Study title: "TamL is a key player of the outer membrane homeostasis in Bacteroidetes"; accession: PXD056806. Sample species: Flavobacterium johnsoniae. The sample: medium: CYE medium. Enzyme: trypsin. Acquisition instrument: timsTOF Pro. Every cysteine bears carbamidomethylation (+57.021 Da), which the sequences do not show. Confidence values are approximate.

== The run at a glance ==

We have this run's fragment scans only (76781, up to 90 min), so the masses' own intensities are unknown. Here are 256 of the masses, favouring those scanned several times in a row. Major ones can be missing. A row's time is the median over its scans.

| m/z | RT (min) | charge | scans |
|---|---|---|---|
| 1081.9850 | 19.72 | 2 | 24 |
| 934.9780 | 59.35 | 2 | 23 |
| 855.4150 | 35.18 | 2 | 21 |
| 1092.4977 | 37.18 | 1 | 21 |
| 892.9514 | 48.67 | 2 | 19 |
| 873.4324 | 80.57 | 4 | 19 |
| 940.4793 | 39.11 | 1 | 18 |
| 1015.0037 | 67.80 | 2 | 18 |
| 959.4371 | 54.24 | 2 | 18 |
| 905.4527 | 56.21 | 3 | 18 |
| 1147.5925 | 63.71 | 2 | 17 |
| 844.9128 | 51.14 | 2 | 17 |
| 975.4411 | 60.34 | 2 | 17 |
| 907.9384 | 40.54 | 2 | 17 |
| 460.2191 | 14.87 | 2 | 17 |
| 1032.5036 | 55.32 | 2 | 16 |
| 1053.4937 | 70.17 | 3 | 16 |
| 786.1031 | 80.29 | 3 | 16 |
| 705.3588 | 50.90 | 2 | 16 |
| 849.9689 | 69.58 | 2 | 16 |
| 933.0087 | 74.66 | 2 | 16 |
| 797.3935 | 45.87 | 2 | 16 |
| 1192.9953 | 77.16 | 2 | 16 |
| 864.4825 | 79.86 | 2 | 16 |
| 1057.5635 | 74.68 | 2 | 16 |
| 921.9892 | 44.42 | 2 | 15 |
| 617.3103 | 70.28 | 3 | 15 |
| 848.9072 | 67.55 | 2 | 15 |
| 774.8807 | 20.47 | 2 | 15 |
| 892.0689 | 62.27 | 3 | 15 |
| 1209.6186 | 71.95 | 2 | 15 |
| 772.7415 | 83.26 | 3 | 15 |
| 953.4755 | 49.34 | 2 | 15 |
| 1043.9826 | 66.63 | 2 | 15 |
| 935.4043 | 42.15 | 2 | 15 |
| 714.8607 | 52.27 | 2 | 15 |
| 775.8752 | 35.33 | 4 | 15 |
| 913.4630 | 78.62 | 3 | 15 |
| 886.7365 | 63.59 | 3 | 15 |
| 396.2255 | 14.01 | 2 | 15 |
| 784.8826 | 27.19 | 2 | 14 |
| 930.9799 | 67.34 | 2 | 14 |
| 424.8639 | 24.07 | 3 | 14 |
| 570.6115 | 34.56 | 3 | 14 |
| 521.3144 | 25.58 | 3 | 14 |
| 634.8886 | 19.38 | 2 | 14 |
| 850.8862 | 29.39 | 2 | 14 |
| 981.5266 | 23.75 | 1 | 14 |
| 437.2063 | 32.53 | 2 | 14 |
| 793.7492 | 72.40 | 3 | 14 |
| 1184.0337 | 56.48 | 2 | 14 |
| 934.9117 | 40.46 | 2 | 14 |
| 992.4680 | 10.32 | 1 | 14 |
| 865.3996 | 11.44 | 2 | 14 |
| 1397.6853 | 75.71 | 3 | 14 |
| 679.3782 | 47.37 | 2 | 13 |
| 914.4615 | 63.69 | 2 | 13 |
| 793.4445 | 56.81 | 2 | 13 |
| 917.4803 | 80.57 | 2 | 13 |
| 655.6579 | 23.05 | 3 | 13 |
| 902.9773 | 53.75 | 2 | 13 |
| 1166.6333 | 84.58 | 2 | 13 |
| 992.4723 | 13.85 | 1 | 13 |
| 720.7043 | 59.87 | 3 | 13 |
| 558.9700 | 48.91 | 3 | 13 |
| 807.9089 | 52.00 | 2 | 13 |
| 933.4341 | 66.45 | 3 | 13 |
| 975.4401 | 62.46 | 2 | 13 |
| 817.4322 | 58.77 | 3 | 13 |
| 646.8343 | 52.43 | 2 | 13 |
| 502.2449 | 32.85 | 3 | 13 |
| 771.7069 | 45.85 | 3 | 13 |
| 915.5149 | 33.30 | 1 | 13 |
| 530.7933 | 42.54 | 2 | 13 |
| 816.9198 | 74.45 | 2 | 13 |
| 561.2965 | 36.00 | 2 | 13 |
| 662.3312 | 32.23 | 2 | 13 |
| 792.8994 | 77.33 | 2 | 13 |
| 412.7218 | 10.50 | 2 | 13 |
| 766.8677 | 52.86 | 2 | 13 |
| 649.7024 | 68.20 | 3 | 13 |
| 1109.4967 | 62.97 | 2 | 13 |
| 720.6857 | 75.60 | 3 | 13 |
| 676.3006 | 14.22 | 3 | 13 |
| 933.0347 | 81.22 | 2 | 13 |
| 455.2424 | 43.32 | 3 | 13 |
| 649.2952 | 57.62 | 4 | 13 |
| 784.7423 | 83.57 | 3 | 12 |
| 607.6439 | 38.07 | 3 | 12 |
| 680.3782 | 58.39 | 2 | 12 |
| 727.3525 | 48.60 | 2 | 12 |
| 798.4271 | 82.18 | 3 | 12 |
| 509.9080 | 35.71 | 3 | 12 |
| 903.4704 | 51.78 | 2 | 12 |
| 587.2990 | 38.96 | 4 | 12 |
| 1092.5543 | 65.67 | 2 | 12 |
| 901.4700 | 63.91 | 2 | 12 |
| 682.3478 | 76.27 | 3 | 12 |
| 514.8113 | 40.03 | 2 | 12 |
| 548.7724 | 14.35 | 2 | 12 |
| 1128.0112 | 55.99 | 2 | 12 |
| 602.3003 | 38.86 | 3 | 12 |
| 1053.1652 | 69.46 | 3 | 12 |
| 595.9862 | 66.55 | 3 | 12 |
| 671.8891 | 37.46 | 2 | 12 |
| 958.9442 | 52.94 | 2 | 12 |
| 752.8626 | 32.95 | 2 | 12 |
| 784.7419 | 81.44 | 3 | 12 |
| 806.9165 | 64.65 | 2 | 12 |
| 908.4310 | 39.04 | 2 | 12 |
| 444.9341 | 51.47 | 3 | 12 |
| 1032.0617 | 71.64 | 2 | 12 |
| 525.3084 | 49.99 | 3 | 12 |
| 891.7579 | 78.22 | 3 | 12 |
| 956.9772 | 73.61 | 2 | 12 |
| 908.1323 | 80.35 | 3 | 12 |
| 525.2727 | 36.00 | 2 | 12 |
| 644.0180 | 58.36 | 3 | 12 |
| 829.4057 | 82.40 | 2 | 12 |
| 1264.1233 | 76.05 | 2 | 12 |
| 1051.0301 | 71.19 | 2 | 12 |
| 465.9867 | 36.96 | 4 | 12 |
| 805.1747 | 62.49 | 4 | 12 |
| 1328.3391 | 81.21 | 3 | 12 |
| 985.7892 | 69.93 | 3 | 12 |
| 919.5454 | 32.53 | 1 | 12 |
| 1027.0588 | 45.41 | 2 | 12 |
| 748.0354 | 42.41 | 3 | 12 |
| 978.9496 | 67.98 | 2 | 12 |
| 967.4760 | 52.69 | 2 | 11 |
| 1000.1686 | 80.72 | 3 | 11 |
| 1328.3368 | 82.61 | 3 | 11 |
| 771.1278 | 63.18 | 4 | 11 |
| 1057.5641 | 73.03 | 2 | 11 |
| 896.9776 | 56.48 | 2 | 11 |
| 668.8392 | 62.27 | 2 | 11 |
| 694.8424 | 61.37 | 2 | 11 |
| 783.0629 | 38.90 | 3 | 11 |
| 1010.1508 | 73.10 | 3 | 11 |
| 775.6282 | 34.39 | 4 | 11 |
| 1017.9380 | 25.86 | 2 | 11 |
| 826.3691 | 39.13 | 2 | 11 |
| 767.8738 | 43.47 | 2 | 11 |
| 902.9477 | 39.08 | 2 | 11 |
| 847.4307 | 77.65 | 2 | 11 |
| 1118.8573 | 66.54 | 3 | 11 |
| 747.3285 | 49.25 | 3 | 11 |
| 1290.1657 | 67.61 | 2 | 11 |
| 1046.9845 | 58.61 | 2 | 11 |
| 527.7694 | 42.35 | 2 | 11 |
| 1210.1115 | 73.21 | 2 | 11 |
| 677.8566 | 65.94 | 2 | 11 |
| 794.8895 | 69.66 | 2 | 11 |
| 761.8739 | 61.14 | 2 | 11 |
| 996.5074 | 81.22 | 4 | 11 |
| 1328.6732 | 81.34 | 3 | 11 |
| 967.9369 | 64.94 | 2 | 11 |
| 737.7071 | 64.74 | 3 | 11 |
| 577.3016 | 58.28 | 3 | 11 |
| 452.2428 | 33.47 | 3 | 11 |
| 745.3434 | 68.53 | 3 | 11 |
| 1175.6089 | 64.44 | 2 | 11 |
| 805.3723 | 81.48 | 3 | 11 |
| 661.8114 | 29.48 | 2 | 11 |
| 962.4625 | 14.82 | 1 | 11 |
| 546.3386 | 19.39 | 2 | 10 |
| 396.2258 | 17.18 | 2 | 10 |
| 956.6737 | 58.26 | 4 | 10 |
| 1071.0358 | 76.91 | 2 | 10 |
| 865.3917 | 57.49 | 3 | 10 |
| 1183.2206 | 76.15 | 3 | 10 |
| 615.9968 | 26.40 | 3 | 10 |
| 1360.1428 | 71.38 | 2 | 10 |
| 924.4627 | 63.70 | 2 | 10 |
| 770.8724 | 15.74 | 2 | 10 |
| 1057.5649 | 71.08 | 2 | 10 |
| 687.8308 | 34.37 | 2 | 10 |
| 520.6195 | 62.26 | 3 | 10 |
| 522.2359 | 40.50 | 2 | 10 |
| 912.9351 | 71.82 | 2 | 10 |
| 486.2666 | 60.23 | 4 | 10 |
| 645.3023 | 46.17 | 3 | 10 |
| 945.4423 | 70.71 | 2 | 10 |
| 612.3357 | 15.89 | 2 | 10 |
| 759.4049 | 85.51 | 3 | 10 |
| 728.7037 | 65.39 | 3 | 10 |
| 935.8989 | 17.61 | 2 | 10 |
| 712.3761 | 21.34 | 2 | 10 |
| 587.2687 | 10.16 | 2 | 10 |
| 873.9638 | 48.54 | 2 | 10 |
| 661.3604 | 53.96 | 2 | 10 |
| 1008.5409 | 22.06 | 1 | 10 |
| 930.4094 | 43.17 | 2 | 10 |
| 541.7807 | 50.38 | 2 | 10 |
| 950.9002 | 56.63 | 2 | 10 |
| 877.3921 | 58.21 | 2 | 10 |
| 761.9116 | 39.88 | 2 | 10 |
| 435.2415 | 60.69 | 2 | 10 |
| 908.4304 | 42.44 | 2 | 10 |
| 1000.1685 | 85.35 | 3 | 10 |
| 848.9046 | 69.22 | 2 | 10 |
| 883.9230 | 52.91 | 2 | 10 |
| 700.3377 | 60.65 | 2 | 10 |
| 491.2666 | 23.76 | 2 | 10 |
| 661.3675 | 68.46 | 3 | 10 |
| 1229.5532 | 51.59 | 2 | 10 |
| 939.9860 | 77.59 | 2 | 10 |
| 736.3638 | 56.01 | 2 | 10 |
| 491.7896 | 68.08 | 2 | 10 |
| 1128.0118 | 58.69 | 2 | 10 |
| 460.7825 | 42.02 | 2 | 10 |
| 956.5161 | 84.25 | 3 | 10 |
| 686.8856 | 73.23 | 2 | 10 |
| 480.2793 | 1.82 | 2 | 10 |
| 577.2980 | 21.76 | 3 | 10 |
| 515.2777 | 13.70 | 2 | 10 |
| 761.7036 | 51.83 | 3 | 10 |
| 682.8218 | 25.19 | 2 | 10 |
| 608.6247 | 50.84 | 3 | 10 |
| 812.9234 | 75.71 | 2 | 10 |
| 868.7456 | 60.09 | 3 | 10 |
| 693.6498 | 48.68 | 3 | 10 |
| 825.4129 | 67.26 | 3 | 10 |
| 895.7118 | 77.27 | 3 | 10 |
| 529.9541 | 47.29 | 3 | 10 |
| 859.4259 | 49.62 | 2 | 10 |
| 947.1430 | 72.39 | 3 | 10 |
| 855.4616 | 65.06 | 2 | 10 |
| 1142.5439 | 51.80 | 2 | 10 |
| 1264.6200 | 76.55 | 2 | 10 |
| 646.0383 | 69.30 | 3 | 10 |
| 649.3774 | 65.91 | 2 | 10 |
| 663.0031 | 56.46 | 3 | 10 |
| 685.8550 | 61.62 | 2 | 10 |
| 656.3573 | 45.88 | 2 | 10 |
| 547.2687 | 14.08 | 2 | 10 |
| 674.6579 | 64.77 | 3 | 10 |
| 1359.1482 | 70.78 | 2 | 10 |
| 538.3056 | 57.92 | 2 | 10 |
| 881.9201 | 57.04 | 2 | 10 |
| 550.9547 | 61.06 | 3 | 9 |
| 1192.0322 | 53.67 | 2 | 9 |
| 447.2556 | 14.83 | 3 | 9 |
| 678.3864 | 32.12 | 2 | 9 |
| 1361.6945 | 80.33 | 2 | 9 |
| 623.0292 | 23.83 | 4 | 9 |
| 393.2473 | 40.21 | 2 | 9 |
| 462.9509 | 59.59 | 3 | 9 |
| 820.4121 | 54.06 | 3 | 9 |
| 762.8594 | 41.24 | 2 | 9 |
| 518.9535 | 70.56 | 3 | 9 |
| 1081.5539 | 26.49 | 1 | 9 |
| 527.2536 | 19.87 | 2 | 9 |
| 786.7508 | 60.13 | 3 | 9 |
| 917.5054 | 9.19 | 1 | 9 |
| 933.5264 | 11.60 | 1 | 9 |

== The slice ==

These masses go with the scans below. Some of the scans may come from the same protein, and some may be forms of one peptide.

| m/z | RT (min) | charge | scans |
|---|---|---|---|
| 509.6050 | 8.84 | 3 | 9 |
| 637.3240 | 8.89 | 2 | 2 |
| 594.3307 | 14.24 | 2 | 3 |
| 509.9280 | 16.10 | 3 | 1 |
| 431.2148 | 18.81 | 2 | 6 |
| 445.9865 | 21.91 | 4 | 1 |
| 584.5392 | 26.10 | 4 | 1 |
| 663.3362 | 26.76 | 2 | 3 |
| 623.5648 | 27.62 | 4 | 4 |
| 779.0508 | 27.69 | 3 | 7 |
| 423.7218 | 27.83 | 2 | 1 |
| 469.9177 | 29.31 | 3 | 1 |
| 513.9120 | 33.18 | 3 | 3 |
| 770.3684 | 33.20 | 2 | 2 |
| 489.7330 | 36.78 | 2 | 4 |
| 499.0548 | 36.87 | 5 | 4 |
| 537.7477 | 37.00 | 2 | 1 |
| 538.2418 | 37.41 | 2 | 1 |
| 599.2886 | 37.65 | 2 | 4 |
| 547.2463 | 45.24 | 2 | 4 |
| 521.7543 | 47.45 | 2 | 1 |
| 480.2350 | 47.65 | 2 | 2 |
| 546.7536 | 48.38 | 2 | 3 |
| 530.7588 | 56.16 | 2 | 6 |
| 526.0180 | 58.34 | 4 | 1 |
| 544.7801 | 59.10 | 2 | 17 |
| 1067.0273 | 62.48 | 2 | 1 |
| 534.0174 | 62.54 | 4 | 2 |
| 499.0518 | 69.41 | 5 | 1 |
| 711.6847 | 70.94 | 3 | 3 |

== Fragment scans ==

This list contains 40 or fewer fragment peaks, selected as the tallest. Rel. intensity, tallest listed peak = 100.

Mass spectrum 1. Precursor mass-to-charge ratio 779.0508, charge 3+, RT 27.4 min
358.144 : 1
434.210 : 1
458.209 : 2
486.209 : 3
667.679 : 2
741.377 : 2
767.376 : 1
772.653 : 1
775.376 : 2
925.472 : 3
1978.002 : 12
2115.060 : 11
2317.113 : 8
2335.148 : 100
Peak assignments: 925.47: y15^2+ | 1978.00: y17 +GA | 2115.06: y18 +H | 358.14: b3 +GYH | 486.21: b5 +GA | 434.21: b8^2+ +PQR | 2335.15: parent
Suggested sequence: GYHGAPQRPYKPRPVYGYND (0.60); else other (0.40)

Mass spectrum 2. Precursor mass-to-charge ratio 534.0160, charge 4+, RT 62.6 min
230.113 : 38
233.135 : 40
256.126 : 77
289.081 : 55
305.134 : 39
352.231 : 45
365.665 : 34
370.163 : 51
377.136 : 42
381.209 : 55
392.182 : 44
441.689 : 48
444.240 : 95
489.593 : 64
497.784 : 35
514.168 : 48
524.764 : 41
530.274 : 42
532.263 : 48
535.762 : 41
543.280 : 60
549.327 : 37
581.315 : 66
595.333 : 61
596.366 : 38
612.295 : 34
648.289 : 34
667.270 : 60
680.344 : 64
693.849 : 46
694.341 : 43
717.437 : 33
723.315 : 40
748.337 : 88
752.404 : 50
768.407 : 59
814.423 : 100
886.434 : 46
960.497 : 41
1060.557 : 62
Peak assignments: 532.26: y4 | 748.34: y6 +TD | 960.50: y8 +VL | 530.27: y9^2+ +V | 814.42: y14^2+ | 543.28: y14^3+ | 365.67: y6-H2O^2+ | 392.18: int YDL
Suggested sequence: NYDLYGGYKVVLTDYHGR (0.90)

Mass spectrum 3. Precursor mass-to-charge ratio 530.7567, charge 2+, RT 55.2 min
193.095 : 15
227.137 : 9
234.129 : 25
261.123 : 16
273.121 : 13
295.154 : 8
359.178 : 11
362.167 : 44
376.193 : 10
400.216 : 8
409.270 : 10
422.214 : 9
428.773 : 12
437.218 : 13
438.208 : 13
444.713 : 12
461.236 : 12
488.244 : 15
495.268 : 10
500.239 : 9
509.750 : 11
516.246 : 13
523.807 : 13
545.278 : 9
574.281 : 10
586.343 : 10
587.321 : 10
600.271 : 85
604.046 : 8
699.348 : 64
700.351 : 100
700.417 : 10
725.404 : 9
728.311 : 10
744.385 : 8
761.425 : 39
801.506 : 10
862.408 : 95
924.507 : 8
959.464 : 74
Peak assignments: 437.22: y3 +FDR | 600.27: y4 +Y | 699.35: y5 +V | 862.41: y6 +Y | 959.46: y7 +P | 362.17: b3 +TPY | 461.24: b4 +V | 273.12: y2-NH3 | 261.12: int PY
Suggested sequence: TPYVYFDR (0.99)

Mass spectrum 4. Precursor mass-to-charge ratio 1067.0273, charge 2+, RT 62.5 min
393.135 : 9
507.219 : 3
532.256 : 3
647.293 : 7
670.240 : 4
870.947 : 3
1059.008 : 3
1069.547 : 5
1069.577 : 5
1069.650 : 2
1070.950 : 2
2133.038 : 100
Peak assignments: 532.26: y4 | 647.29: y5 +D | 870.95: y15^2+ | 393.14: b3 +NYD | 2133.04: parent
Suggested sequence: NYDLYGGYKVVLTDYHGR (0.60); else other (0.40)

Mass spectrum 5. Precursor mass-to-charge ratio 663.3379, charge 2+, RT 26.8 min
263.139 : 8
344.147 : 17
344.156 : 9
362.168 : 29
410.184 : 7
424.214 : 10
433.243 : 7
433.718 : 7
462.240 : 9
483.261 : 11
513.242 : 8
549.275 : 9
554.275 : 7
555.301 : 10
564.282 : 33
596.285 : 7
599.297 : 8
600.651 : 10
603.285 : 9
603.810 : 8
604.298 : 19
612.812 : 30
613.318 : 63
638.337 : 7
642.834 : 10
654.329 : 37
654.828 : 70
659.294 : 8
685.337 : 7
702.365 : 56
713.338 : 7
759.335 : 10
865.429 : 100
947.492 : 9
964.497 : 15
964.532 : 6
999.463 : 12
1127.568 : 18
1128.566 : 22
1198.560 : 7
Compared with scan 3, the neutral mass is about 265.16 Da heavier. Recurring here: that scan's b3. Shifted by that mass: that scan's y3 to 702.37 (y5 here), y4 to 865.43 (y6 here), y5 to 964.50 (y7 here), y6 to 1127.57 (y8 here).
Peak assignments: 555.30: y4 | 702.37: y5 +F | 865.43: y6 +Y | 964.50: y7 +V | 1127.57: y8 +Y | 564.28: y8^2+ | 612.81: y9^2+ +P | 362.17: b3 +TPY | 685.34: y5-NH3 | 424.21: y6-H2O^2+ | 603.81: y9-H2O^2+ | 604.30: y9-NH3^2+ | 344.16: b3-H2O | 513.24: b8-NH3^2+ | 654.33: parent-H2O^2+ | 654.83: parent-NH3^2+ | 263.14: int YV | 1128.57: y8 isotope
Suggested sequence: TPYVYFDRHK (0.99)

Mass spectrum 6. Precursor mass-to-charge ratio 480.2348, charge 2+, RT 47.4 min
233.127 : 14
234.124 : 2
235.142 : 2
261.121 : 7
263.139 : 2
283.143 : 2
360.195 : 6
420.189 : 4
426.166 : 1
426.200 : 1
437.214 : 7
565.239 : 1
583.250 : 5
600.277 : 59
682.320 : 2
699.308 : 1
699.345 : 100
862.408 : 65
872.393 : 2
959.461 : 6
Relative to scan 3, this peptide measures about 101.04 Da lighter. Shared peaks include that scan's y3, y4, y5 and y6. Shifted by that mass: scan 3's b3 to 261.12 (b2 here), b4 to 360.20 (b3 here).
Peak assignments: 437.21: y3 +FDR | 600.28: y4 +Y | 699.35: y5 +V | 862.41: y6 +Y | 261.12: b2 +PY | 360.20: b3 +V | 420.19: y3-NH3 | 583.25: y4-NH3 | 682.32: y5-NH3 | 233.13: a2 | 959.46: parent | 235.14: int YV-CO | 263.14: int YV | 426.17: int YFD | 426.20: int YVY
Suggested sequence: PYVYFDR (0.99)

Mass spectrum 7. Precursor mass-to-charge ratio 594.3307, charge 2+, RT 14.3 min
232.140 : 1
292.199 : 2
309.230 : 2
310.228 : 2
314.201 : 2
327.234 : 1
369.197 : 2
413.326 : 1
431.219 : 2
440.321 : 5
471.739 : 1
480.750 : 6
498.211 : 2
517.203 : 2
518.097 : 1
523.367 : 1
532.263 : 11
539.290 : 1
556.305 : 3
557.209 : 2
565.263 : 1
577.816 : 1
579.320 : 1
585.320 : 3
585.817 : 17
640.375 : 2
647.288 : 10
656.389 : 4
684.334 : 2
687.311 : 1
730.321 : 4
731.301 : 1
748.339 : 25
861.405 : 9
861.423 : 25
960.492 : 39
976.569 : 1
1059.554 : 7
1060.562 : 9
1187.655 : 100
Against scan 2, this peptide measures about 945.39 Da lighter. Recurring here: that scan's y4, y6 and y8.
Peak assignments: 232.14: y2 +GR | 369.20: y3 +H | 532.26: y4 +Y | 647.29: y5 +D | 748.34: y6 +T | 861.42: y7 +L | 431.22: y7^2+ | 960.49: y8 +V | 480.75: y8^2+ | 1059.55: y9 +V | 327.23: b3 +KVV | 440.32: b4 +L | 656.39: b6 +TD | 730.32: y6-H2O | 731.30: y6-NH3 | 471.74: y8-H2O^2+ | 309.23: b3-H2O | 523.37: b5-H2O | 585.32: parent-H2O^2+ | 585.82: parent-NH3^2+ | 1187.66: parent | 517.20: int TDYH | 1060.56: y9 isotope
Suggested sequence: KVVLTDYHGR (0.99)

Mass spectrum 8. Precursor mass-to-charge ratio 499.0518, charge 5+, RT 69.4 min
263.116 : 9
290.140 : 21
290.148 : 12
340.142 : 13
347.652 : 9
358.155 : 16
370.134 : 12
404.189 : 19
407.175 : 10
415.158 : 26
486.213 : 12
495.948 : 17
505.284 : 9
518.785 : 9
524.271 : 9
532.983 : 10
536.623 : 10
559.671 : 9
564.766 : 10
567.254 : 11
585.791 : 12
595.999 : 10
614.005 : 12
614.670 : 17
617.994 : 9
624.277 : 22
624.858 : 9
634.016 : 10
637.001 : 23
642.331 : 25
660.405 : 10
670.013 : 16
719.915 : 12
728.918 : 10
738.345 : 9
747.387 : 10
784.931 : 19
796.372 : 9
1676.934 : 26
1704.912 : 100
Peak assignments: 290.15: y2 +DR | 404.19: y3 +N | 567.25: y4 +Y | 624.28: y5 +G | 637.00: y15^3+ | 358.16: b3 +GYH | 486.21: b5 +GA | 1704.91: b15 | 642.33: b17^3+ +YG | 340.14: b3-H2O | 347.65: b7-NH3^2+
Suggested sequence: GYHGAPQRPYKPRPVYGYNDR (0.90)

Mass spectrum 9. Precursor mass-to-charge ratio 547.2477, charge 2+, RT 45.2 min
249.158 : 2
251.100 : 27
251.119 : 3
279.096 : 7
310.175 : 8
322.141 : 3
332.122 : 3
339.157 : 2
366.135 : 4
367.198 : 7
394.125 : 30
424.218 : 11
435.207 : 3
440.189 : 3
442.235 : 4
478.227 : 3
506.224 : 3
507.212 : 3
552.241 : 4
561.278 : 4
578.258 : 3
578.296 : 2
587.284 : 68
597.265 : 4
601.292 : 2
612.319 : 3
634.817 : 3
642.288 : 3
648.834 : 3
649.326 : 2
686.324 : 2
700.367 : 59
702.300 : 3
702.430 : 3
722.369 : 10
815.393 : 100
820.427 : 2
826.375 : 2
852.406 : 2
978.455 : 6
Peak assignments: 310.18: y2 +YK | 367.20: y3 +G | 424.22: y4 +G | 587.28: y5 +Y | 700.37: y6 +L | 815.39: y7 +D | 978.46: y8 +Y | 279.10: b2 +N(+0.98)Y | 394.13: b3 +D | 507.21: b4 +L | 251.10: a2 | 366.14: a3
Suggested sequence: N(+0.98)YDLYGGYK (0.99)

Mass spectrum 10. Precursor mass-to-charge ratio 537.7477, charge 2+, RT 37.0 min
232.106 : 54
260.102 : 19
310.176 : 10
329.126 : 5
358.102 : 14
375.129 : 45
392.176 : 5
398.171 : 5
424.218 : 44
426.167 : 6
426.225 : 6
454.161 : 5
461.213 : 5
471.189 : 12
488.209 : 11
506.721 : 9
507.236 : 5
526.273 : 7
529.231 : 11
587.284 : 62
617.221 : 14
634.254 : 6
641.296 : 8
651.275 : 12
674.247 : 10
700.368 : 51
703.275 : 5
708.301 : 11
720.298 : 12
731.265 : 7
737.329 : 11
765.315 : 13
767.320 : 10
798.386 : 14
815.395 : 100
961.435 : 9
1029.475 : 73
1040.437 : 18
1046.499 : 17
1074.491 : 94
Peak assignments: nothing assigned
Suggested sequence: unassigned

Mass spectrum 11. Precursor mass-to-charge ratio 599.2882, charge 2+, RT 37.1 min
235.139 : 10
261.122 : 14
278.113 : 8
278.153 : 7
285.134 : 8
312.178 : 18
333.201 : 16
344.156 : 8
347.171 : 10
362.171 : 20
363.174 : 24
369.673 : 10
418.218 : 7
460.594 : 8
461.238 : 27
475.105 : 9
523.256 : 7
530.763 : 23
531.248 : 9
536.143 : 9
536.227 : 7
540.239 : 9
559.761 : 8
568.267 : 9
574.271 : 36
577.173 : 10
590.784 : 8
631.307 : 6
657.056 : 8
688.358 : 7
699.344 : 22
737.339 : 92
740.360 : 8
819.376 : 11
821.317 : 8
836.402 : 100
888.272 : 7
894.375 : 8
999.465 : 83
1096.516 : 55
Against scan 5, this peptide measures about 128.10 Da lighter. The peaks in common include that scan's b3. Shifted by that mass: scan 5's y5 to 574.27 (y4 here), y6 to 737.34 (y5 here), y7 to 836.40 (y6 here), y8 to 999.47 (y7 here).
Peak assignments: 312.18: y2 +RH | 574.27: y4 +FD | 737.34: y5 +Y | 836.40: y6 +V | 999.47: y7 +Y | 1096.52: y8 +P | 362.17: b3 +TPY | 461.24: b4 +V | 819.38: y6-NH3 | 344.16: b3-H2O | 261.12: int PY | 523.26: int PYVY
Suggested sequence: TPYVYFDRH (0.99)

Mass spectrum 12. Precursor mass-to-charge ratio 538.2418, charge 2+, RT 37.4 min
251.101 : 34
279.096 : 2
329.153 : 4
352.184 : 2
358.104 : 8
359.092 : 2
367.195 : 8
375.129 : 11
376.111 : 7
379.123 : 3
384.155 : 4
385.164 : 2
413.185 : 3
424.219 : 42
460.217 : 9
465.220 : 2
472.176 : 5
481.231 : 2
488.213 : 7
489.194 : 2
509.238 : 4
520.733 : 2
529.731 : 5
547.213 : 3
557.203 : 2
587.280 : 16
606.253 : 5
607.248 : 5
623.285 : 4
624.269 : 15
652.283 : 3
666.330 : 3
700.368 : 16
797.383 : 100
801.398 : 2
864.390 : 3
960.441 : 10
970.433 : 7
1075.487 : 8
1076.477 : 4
Compared with scan 9, the neutral mass is about 18.01 Da lighter. Recurring here: scan 9's y3, y4, y5 and y6. Shifted by that mass: that scan's b3 to 376.11, b4 to 489.19.
Peak assignments: 367.20: y3 +GYK | 424.22: y4 +G | 587.28: y5 +Y | 700.37: y6 +L | 376.11: b3 +N(-17.03)YD | 489.19: b4 +L | 797.38: y7-H2O | 960.44: y8-H2O | 358.10: b3-H2O | 359.09: b3-NH3 | 472.18: b4-NH3 | 529.73: parent-NH3^2+ | 251.10: int YD-CO | 279.10: int YD
Suggested sequence: N(-17.03)YDLYGGYK (0.65); else other (0.35)

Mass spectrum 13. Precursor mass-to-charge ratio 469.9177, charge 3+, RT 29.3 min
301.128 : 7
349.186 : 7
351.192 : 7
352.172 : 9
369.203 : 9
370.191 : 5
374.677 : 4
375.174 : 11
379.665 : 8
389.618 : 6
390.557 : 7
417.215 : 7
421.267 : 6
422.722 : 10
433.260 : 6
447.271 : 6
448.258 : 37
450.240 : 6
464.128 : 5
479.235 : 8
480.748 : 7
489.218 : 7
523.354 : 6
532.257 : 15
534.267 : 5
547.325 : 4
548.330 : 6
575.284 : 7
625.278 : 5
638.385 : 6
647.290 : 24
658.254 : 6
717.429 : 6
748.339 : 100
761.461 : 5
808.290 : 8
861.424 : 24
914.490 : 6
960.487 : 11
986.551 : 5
Against scan 7, the neutral mass is about 220.08 Da heavier. Shared peaks include scan 7's y3, y4, y5, y6, y7, y8 and y8^2+. Shifted by that mass: scan 7's b3 to 547.33 (b5 here).
Peak assignments: 369.20: y3 +HGR | 532.26: y4 +Y | 647.29: y5 +D | 748.34: y6 +T | 374.68: y6^2+ | 861.42: y7 +L | 960.49: y8 +V | 480.75: y8^2+ | 349.19: b3 +GYK | 448.26: b4 +V | 547.33: b5 +V | 761.46: b7 +LT | 351.19: y3-H2O | 352.17: y3-NH3 | 301.13: int YH
Suggested sequence: GYKVVLTDYHGR (0.99)

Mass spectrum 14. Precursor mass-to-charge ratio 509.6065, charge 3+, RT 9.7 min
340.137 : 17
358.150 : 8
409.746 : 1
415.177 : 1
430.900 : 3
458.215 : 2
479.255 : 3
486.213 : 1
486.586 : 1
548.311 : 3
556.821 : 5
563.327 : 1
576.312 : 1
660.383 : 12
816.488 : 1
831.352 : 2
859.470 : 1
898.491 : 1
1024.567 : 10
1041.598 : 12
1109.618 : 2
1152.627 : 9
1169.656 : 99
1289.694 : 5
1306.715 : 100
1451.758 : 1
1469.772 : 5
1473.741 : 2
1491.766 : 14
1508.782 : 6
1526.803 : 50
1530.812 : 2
Peak assignments: 563.33: y4 | 660.38: y5 +P | 816.49: y6 +R | 1041.60: y8 +PQ | 556.82: y9^2+ +A | 1169.66: y10 +G | 1306.72: y11 +H | 1469.77: y12 +Y | 358.15: b3 +GYH | 415.18: b4 +G | 486.21: b5 +A | 1024.57: y8-NH3 | 548.31: y9-NH3^2+ | 1152.63: y10-NH3 | 1289.69: y11-NH3 | 340.14: b3-H2O | 458.22: a5 | 1526.80: parent
Suggested sequence: GYHGAPQRPYKPR (0.95)

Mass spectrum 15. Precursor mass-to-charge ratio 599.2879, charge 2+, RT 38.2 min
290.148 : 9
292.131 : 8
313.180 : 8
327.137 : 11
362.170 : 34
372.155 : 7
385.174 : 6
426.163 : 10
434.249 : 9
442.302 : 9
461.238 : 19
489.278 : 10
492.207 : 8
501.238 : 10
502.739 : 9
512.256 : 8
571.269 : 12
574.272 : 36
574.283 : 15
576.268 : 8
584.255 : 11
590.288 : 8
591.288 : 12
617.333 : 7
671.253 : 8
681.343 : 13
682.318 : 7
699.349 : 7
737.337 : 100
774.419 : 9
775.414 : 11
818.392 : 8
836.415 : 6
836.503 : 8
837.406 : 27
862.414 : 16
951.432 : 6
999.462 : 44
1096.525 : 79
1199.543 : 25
Same precursor as scan 11. Shared peaks include scan 11's b3, b4, y4, y5, y6, y7 and y8.
Peak assignments: 574.27: y4 | 737.34: y5 +Y | 836.42: y6 +V | 999.46: y7 +Y | 1096.53: y8 +P | 362.17: b3 +TPY | 461.24: b4 +V | 818.39: y6-H2O | 590.29: parent-H2O^2+ | 426.16: int YFD
Suggested sequence: TPYVYFDRH (0.99)

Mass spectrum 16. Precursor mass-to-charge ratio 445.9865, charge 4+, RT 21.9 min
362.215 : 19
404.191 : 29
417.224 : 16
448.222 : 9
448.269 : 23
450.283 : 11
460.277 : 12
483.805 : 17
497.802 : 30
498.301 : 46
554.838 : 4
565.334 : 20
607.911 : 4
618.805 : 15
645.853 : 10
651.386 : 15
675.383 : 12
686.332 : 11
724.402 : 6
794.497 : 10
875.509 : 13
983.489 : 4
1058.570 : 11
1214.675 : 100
Peak assignments: 404.19: y3 +NDR | 618.81: y10^2+ | 417.22: b3 +RPY | 448.27: b7^2+ | 497.80: b8^2+ +V | 1214.68: b10 +YG | 450.28: int PRPV
Suggested sequence: RPYKPRPVYGYNDR (0.85); else other (0.15)

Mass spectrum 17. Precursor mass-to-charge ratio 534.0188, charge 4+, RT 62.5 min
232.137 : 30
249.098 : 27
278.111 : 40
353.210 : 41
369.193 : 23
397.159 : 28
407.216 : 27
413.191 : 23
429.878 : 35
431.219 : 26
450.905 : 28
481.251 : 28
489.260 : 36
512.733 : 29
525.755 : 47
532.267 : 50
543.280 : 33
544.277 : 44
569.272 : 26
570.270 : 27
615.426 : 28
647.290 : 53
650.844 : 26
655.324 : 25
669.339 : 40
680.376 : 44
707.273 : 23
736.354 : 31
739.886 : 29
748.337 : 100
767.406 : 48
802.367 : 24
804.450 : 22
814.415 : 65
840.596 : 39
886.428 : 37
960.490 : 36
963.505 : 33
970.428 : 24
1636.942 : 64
Same precursor as scan 2 and at about the same time. The peaks in common include scan 2's y4, y6, y8, y14^2+ and y14^3+.
Peak assignments: 232.14: y2 +GR | 369.19: y3 +H | 532.27: y4 +Y | 647.29: y5 +D | 748.34: y6 +T | 431.22: y7^2+ +L | 960.49: y8 +V | 450.91: y11^3+ +YKV | 814.42: y14^2+ +YGG | 543.28: y14^3+ | 278.11: b2 +NY
Suggested sequence: NYDLYGGYKVVLTDYHGR (0.99)

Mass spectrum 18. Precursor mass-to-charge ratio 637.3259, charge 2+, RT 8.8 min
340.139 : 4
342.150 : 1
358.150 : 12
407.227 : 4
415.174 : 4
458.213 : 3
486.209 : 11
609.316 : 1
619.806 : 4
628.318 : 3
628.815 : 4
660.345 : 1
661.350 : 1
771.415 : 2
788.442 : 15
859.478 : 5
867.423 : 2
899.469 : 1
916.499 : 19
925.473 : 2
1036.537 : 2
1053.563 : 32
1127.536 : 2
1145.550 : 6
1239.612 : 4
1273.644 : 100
Against scan 14, the neutral mass is about 253.16 Da lighter. Shared peaks include scan 14's b3, b4 and b5. Moved by the same mass: that scan's y5 to 407.23 (y3 here), y8 to 788.44 (y6 here), y10 to 916.50 (y8 here), y11 to 1053.56 (y9 here).
Peak assignments: 407.23: y3 +PYK | 788.44: y6 +PQR | 859.48: y7 +A | 916.50: y8 +G | 1053.56: y9 +H | 358.15: b3 +GYH | 415.17: b4 +G | 486.21: b5 +A | 867.42: b8 +PQR | 1127.54: b10 +PY | 771.42: y6-NH3 | 899.47: y8-NH3 | 1036.54: y9-NH3 | 340.14: b3-H2O | 458.21: a5 | 628.32: parent-H2O^2+ | 628.82: parent-NH3^2+ | 1273.64: parent
Suggested sequence: GYHGAPQRPYK (0.99)

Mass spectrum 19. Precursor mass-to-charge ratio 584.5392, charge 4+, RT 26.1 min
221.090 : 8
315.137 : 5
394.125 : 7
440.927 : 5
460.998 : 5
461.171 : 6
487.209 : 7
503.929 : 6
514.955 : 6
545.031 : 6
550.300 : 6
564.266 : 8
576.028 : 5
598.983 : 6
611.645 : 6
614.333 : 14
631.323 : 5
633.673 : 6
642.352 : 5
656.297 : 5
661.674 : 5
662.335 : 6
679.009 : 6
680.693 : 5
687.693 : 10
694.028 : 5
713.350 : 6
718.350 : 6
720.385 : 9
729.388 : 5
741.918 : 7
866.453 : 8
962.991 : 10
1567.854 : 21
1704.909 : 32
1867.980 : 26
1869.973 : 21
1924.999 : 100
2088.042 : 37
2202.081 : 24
Peak assignments: 221.09: b2 +GY | 564.27: b10^2+ | 1704.91: b15 | 1867.98: b16 +Y | 1925.00: b17 +G | 962.99: b17^2+ | 2088.04: b18 +Y | 2202.08: b19 +N | 394.13: y3-NH3
Suggested sequence: GYHGAPQRPYKPRPVYGYND (0.25); else other (0.75)

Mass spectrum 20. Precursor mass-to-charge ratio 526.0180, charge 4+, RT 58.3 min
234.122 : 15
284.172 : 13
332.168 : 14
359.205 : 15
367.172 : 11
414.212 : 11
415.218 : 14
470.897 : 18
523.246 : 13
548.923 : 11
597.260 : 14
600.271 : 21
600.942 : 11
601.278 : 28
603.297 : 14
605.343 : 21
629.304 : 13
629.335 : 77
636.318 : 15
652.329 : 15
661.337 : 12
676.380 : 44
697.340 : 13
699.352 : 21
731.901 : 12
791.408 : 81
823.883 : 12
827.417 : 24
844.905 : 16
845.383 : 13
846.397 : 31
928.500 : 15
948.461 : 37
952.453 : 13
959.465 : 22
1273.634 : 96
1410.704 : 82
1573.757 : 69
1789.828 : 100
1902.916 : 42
Compared with scan 3, the neutral mass is about 1040.54 Da heavier. Shared peaks include that scan's y4, y5 and y7. Moved by the same mass: that scan's y6 to 1902.92 (y15 here).
Peak assignments: 600.27: y4 | 699.35: y5 +V | 959.47: y7 +PY | 1273.63: y10 +GRT | 1410.70: y11 +H | 470.90: y11^3+ | 1573.76: y12 +Y | 844.91: y13^2+ +D | 1789.83: y14 +T | 1902.92: y15 +L | 845.38: y6-NH3 | 697.34: y11-NH3^2+
Suggested sequence: VVLTDYHGRTPYVYFDR (0.99)

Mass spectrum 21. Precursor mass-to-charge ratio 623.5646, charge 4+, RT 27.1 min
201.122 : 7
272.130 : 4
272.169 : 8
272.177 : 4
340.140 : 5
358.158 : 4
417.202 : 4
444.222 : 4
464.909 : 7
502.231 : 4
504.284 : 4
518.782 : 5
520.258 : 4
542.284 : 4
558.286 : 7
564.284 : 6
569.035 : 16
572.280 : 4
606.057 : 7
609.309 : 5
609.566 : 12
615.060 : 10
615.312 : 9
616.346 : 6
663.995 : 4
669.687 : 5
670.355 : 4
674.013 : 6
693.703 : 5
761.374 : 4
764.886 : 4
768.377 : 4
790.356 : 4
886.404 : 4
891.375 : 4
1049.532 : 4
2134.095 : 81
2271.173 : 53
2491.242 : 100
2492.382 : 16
Against scan 14, the neutral mass is about 964.43 Da heavier. Shared peaks include that scan's b3. Moved by the same mass: that scan's y10 to 2134.10 (y18 here), y11 to 2271.17 (y19 here).
Peak assignments: 886.40: y7 | 542.28: y13^3+ | 2134.10: y18 | 2271.17: y19 +H | 358.16: b3 +GYH | 564.28: b10^2+ | 272.13: y2-H2O | 340.14: b3-H2O | 2491.24: parent
Suggested sequence: GYHGAPQRPYKPRPVYGYNDR (0.60); else other (0.40)

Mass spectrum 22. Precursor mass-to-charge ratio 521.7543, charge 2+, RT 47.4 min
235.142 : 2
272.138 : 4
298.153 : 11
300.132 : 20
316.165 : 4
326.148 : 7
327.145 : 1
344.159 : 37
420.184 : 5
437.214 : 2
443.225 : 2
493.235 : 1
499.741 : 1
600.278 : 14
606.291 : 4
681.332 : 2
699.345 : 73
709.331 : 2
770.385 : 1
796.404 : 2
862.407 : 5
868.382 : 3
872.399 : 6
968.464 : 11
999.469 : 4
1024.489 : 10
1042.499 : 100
Against scan 3, the neutral mass is about 18.00 Da lighter. Shared peaks include that scan's y3, y4, y5 and y6. Moved by the same mass: that scan's b3 to 344.16, b4 to 443.23.
Peak assignments: 437.21: y3 +FDR | 600.28: y4 +Y | 699.35: y5 +V | 862.41: y6 +Y | 344.16: b3 +T(-18.01)PY | 443.23: b4 +V | 606.29: b5 +Y | 868.38: b7 +FD | 272.14: y2-H2O | 420.18: y3-NH3 | 681.33: y5-H2O | 326.15: b3-H2O | 316.17: a3 | 1042.50: parent
Suggested sequence: T(-18.01)PYVYFDR (0.85); else other (0.15)

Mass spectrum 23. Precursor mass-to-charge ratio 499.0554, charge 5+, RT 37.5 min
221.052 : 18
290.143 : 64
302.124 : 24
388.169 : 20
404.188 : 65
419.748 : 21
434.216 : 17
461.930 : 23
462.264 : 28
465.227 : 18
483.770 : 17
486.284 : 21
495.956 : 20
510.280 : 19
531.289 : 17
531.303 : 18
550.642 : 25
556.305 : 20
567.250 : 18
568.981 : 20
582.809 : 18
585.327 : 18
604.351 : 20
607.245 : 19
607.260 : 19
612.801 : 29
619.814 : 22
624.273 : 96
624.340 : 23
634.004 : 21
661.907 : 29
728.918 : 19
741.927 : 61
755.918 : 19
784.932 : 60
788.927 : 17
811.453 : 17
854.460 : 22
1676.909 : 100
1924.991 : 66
The same precursor as scan 8, but 32 min earlier. The peaks in common include that scan's y2, y3, y4 and y5.
Peak assignments: 290.14: y2 +DR | 404.19: y3 +N | 567.25: y4 +Y | 624.27: y5 +G | 434.22: b8^2+ | 568.98: b15^3+ | 1924.99: b17 +YG | 607.25: y5-NH3 | 619.81: b11-NH3^2+
Suggested sequence: GYHGAPQRPYKPRPVYGYNDR (0.90)

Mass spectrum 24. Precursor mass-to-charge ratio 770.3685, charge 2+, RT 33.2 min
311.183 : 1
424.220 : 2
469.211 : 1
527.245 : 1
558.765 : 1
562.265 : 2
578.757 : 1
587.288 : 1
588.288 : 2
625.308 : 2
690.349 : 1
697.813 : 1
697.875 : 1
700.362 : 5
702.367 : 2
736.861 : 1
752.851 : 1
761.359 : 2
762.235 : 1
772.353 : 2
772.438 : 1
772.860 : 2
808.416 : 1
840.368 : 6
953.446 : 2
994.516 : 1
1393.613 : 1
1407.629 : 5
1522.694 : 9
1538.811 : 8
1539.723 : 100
Compared with scan 9, the neutral mass is about 446.24 Da heavier. Shared peaks include scan 9's y4, y5 and y6. Moved by the same mass: that scan's b3 to 840.37 (b6 here), b4 to 953.45 (b7 here).
Peak assignments: 424.22: y4 | 587.29: y5 +Y | 700.36: y6 +L | 562.27: b4 | 840.37: b6 +YD | 953.45: b7 +L | 558.77: b8^2+ +Y | 1393.61: b11 +GGY | 697.81: y11-NH3^2+ | 578.76: b9-NH3^2+ | 761.36: parent-H2O^2+ | 1539.72: parent
Suggested sequence: QYRNYDLYGGYK (0.90)

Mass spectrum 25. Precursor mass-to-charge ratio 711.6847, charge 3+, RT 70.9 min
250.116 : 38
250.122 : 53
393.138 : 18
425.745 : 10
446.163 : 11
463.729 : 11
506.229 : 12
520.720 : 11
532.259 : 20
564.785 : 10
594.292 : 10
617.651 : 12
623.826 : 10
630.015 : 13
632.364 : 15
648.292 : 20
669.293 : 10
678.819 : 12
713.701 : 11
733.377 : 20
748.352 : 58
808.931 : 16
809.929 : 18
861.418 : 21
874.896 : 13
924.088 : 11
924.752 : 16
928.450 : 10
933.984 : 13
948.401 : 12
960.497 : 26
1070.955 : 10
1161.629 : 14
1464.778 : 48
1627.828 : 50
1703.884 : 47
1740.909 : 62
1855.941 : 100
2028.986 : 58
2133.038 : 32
The same neutral mass as scan 2, in a different charge state, but 8 min later. The peaks in common include scan 2's y4, y6 and y8.
Peak assignments: 532.26: y4 | 748.35: y6 +TD | 861.42: y7 +L | 960.50: y8 +V | 1464.78: y13 | 1627.83: y14 +Y | 1740.91: y15 +L | 1855.94: y16 +D | 393.14: b3 +NYD | 506.23: b4 +L | 669.29: b5 +Y | 250.12: a2 | 2133.04: parent
Suggested sequence: NYDLYGGYKVVLTDYHGR (0.90)

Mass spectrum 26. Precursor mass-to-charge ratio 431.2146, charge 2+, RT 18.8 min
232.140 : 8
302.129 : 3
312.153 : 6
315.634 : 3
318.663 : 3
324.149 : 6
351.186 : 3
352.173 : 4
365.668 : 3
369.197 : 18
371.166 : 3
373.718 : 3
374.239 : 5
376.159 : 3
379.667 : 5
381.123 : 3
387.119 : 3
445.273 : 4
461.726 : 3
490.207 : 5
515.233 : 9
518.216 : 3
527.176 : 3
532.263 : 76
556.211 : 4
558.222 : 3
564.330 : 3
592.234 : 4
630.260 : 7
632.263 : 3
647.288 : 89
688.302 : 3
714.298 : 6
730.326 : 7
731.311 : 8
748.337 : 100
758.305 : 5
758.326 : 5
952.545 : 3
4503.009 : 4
Relative to scan 7, the neutral mass is about 326.23 Da lighter. The peaks in common include scan 7's y2, y3, y4, y5 and y6.
Peak assignments: 232.14: y2 +GR | 369.20: y3 +H | 532.26: y4 +Y | 647.29: y5 +D | 324.15: y5^2+ | 748.34: y6 +T | 351.19: y3-H2O | 352.17: y3-NH3 | 515.23: y4-NH3 | 630.26: y5-NH3 | 315.63: y5-NH3^2+ | 730.33: y6-H2O | 731.31: y6-NH3 | 365.67: y6-H2O^2+ | 312.15: b3-H2O
Suggested sequence: LTDYHGR (0.99)

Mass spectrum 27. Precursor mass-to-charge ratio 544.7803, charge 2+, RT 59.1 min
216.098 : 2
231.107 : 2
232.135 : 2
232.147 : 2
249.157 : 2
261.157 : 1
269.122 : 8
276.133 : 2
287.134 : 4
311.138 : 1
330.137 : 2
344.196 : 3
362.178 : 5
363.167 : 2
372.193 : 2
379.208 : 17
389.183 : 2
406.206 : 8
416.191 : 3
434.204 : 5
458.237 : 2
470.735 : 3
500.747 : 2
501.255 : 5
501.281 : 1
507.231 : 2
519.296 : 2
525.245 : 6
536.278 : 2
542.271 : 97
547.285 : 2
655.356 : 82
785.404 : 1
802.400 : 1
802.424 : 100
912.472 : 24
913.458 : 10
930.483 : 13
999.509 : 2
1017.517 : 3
Peak assignments: 379.21: y3 +FGR | 542.27: y4 +Y | 655.36: y5 +I | 802.42: y6 +F | 930.48: y7 +Q | 1017.52: y8 +S | 287.13: b3 +ASQ | 434.20: b4 +F | 547.29: b5 +I | 362.18: y3-NH3 | 525.25: y4-NH3 | 785.40: y6-NH3 | 913.46: y7-NH3 | 999.51: y8-H2O | 500.75: y8-NH3^2+ | 269.12: b3-H2O | 416.19: b4-H2O | 406.21: a4 | 519.30: a5 | 216.10: int SQ | 261.16: int FI | 276.13: int QF | 311.14: int YF | 363.17: int SQF
Suggested sequence: ASQFIYFGR (0.99)

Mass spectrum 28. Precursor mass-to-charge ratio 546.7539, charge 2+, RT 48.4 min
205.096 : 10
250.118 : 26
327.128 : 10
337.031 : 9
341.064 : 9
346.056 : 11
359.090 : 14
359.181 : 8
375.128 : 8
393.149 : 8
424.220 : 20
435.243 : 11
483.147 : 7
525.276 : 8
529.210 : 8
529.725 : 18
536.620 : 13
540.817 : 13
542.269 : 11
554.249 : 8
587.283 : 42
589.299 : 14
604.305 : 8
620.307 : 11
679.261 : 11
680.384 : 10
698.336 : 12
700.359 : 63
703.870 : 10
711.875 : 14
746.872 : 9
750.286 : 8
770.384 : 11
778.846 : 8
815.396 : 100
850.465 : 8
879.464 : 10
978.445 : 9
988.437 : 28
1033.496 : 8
Compared with scan 9, the neutral mass is about 0.99 Da lighter. Recurring here: scan 9's y4, y5, y6, y7 and y8.
Peak assignments: 424.22: y4 | 587.28: y5 +Y | 700.36: y6 +L | 815.40: y7 +D | 978.45: y8 +Y | 375.13: b3-H2O | 250.12: a2
Suggested sequence: NYDLYGGYK (0.99)

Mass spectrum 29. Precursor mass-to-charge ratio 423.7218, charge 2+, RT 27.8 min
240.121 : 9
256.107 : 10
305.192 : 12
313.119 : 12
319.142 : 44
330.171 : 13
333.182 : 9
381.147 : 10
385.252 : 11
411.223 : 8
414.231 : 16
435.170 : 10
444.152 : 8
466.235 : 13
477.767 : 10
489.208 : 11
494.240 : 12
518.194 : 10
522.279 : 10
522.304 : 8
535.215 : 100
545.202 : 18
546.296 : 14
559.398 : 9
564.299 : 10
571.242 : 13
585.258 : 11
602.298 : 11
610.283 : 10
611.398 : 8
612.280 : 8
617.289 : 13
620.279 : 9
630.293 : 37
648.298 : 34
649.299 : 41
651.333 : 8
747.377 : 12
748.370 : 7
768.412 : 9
Relative to scan 20, this peptide measures about 1254.61 Da lighter. Moved by the same mass: scan 20's y12 to 319.14 (y2 here), y14 to 535.22 (y4 here), y15 to 648.30 (y5 here).
Peak assignments: 319.14: y2 +YH | 535.22: y4 +TD | 648.30: y5 +L | 747.38: y6 +V | 630.29: y5-H2O
Suggested sequence: VVLTDYH (0.95)

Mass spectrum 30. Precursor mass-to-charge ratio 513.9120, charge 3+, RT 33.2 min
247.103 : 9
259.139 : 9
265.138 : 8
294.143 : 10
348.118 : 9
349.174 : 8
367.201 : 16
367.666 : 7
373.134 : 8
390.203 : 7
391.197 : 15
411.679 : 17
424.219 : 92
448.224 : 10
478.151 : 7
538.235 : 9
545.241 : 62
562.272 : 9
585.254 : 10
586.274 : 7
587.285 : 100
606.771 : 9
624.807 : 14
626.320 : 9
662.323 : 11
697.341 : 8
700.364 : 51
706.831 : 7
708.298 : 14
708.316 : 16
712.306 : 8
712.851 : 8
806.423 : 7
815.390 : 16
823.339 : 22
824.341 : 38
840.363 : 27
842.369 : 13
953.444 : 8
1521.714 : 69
Same neutral mass as scan 24, in a different charge state and at about the same time. The peaks in common include scan 24's b4, b6, b7, y4, y5 and y6.
Peak assignments: 367.20: y3 +GYK | 424.22: y4 +G | 587.29: y5 +Y | 294.14: y5^2+ | 700.36: y6 +L | 815.39: y7 +D | 624.81: y10^2+ +RNY | 448.22: b3 +QYR | 562.27: b4 +N | 840.36: b6 +YD | 953.44: b7 +L | 538.24: y9-NH3^2+ | 697.34: y11-H2O^2+ | 545.24: b4-NH3 | 708.32: b5-NH3 | 823.34: b6-NH3 | 411.68: b6-H2O^2+ | 606.77: b10-H2O^2+ | 391.20: int LYGG
Suggested sequence: QYRNYDLYGGYK (0.99)

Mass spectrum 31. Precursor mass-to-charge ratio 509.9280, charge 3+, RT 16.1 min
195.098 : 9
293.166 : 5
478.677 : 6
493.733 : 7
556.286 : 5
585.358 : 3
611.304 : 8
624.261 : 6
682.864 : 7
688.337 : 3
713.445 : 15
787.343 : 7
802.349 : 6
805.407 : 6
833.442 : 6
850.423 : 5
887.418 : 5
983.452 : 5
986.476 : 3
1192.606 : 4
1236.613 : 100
Peak assignments: 787.34: y6 | 983.45: y8 +PV | 1236.61: y10 +PR | 682.86: y11^2+ +K | 611.30: b10-NH3^2+
Suggested sequence: YKPRPVYGYNDR (0.65); else other (0.35)

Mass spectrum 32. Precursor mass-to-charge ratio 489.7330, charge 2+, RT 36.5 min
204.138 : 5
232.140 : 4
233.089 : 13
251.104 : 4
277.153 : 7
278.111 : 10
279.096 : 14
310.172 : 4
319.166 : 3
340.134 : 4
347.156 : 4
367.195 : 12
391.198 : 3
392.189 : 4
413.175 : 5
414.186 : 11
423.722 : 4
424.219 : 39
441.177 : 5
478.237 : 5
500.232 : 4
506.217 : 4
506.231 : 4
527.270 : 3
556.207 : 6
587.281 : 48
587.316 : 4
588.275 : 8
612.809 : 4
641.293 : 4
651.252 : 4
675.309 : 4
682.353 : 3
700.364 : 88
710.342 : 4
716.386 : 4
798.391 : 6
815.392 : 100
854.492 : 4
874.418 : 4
Compared with scan 28, this peptide measures about 114.04 Da lighter. Shared peaks include scan 28's y4, y5, y6 and y7.
Peak assignments: 310.17: y2 +YK | 367.20: y3 +G | 424.22: y4 +G | 587.28: y5 +Y | 700.36: y6 +L | 815.39: y7 +D | 279.10: b2 +YD | 392.19: b3 +L | 251.10: a2 | 277.15: int LY | 278.11: int YGG | 391.20: int LYGG | 441.18: int YGGY
Suggested sequence: YDLYGGYK (0.99)

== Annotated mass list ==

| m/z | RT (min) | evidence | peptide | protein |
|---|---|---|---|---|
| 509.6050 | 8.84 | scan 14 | GYHGAPQRPYKPR | Uncharacterized protein (A0A1M5SJM9) |
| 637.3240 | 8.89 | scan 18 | GYHGAPQRPYK | Uncharacterized protein (A0A1M5SJM9) |
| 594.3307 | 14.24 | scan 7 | KVVLTDYHGR | Uncharacterized protein (A0A1M5SJM9) |
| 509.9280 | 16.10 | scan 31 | YKPRPVYGYNDR (uncertain) | Uncharacterized protein (A0A1M5SJM9), if the peptide is right |
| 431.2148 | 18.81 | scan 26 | LTDYHGR | Uncharacterized protein (A0A1M5SJM9) |
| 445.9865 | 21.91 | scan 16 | RPYKPRPVYGYNDR | Uncharacterized protein (A0A1M5SJM9) |
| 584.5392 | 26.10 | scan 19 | GYHGAPQRPYKPRPVYGYND (only a guess) | Uncharacterized protein (A0A1M5SJM9), if the peptide is right |
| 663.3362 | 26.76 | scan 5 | TPYVYFDRHK | Uncharacterized protein (A0A1M5SJM9) |
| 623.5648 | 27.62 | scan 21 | GYHGAPQRPYKPRPVYGYNDR (uncertain) | Uncharacterized protein (A0A1M5SJM9), if the peptide is right |
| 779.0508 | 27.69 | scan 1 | GYHGAPQRPYKPRPVYGYND (uncertain) | Uncharacterized protein (A0A1M5SJM9), if the peptide is right |
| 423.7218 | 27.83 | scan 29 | VVLTDYH | Uncharacterized protein (A0A1M5SJM9) |
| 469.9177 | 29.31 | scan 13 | GYKVVLTDYHGR | Uncharacterized protein (A0A1M5SJM9) |
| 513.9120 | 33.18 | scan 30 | QYRNYDLYGGYK | Uncharacterized protein (A0A1M5SJM9) |
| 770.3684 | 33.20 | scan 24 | QYRNYDLYGGYK | Uncharacterized protein (A0A1M5SJM9) |
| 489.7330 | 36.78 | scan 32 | YDLYGGYK | Uncharacterized protein (A0A1M5SJM9) |
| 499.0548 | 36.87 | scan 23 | GYHGAPQRPYKPRPVYGYNDR | Uncharacterized protein (A0A1M5SJM9) |
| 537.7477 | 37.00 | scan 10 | unknown | - |
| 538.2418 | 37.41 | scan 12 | N(-17.03)YDLYGGYK (uncertain) | Uncharacterized protein (A0A1M5SJM9), if the peptide is right |
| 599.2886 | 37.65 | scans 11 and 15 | TPYVYFDRH | Uncharacterized protein (A0A1M5SJM9) |
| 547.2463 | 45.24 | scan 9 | N(+0.98)YDLYGGYK | Uncharacterized protein (A0A1M5SJM9) |
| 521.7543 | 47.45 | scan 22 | T(-18.01)PYVYFDR | Uncharacterized protein (A0A1M5SJM9) |
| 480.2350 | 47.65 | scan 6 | PYVYFDR | Uncharacterized protein (A0A1M5SJM9) |
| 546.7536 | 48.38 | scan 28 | NYDLYGGYK | Uncharacterized protein (A0A1M5SJM9) |
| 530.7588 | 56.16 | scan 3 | TPYVYFDR | Uncharacterized protein (A0A1M5SJM9) |
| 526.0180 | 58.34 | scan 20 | VVLTDYHGRTPYVYFDR | Uncharacterized protein (A0A1M5SJM9) |
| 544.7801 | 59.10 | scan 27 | ASQFIYFGR | Uncharacterized protein (A0A1M5SJM9) |
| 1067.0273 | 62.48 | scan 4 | NYDLYGGYKVVLTDYHGR (uncertain) | Uncharacterized protein (A0A1M5SJM9), if the peptide is right |
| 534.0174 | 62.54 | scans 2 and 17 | NYDLYGGYKVVLTDYHGR | Uncharacterized protein (A0A1M5SJM9) |
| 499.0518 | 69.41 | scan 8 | GYHGAPQRPYKPRPVYGYNDR | Uncharacterized protein (A0A1M5SJM9) |
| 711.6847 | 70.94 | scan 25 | NYDLYGGYKVVLTDYHGR | Uncharacterized protein (A0A1M5SJM9) |

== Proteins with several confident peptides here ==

- Scans 2, 3, 5, 6, 7, 8, 9, 11, 13, 14, 15, 16, 17, 18, 20, 22, 23, 24, 25, 26, 27, 28, 29, 30 and 32: 18 peptides of Uncharacterized protein (SAMN05444388_11023, A0A1M5SJM9). These scans cover residues 59-67, 79-109 and 115-135 of its 170 residues. Scans 1, 4, 12, 19, 21 and 31 may belong here too.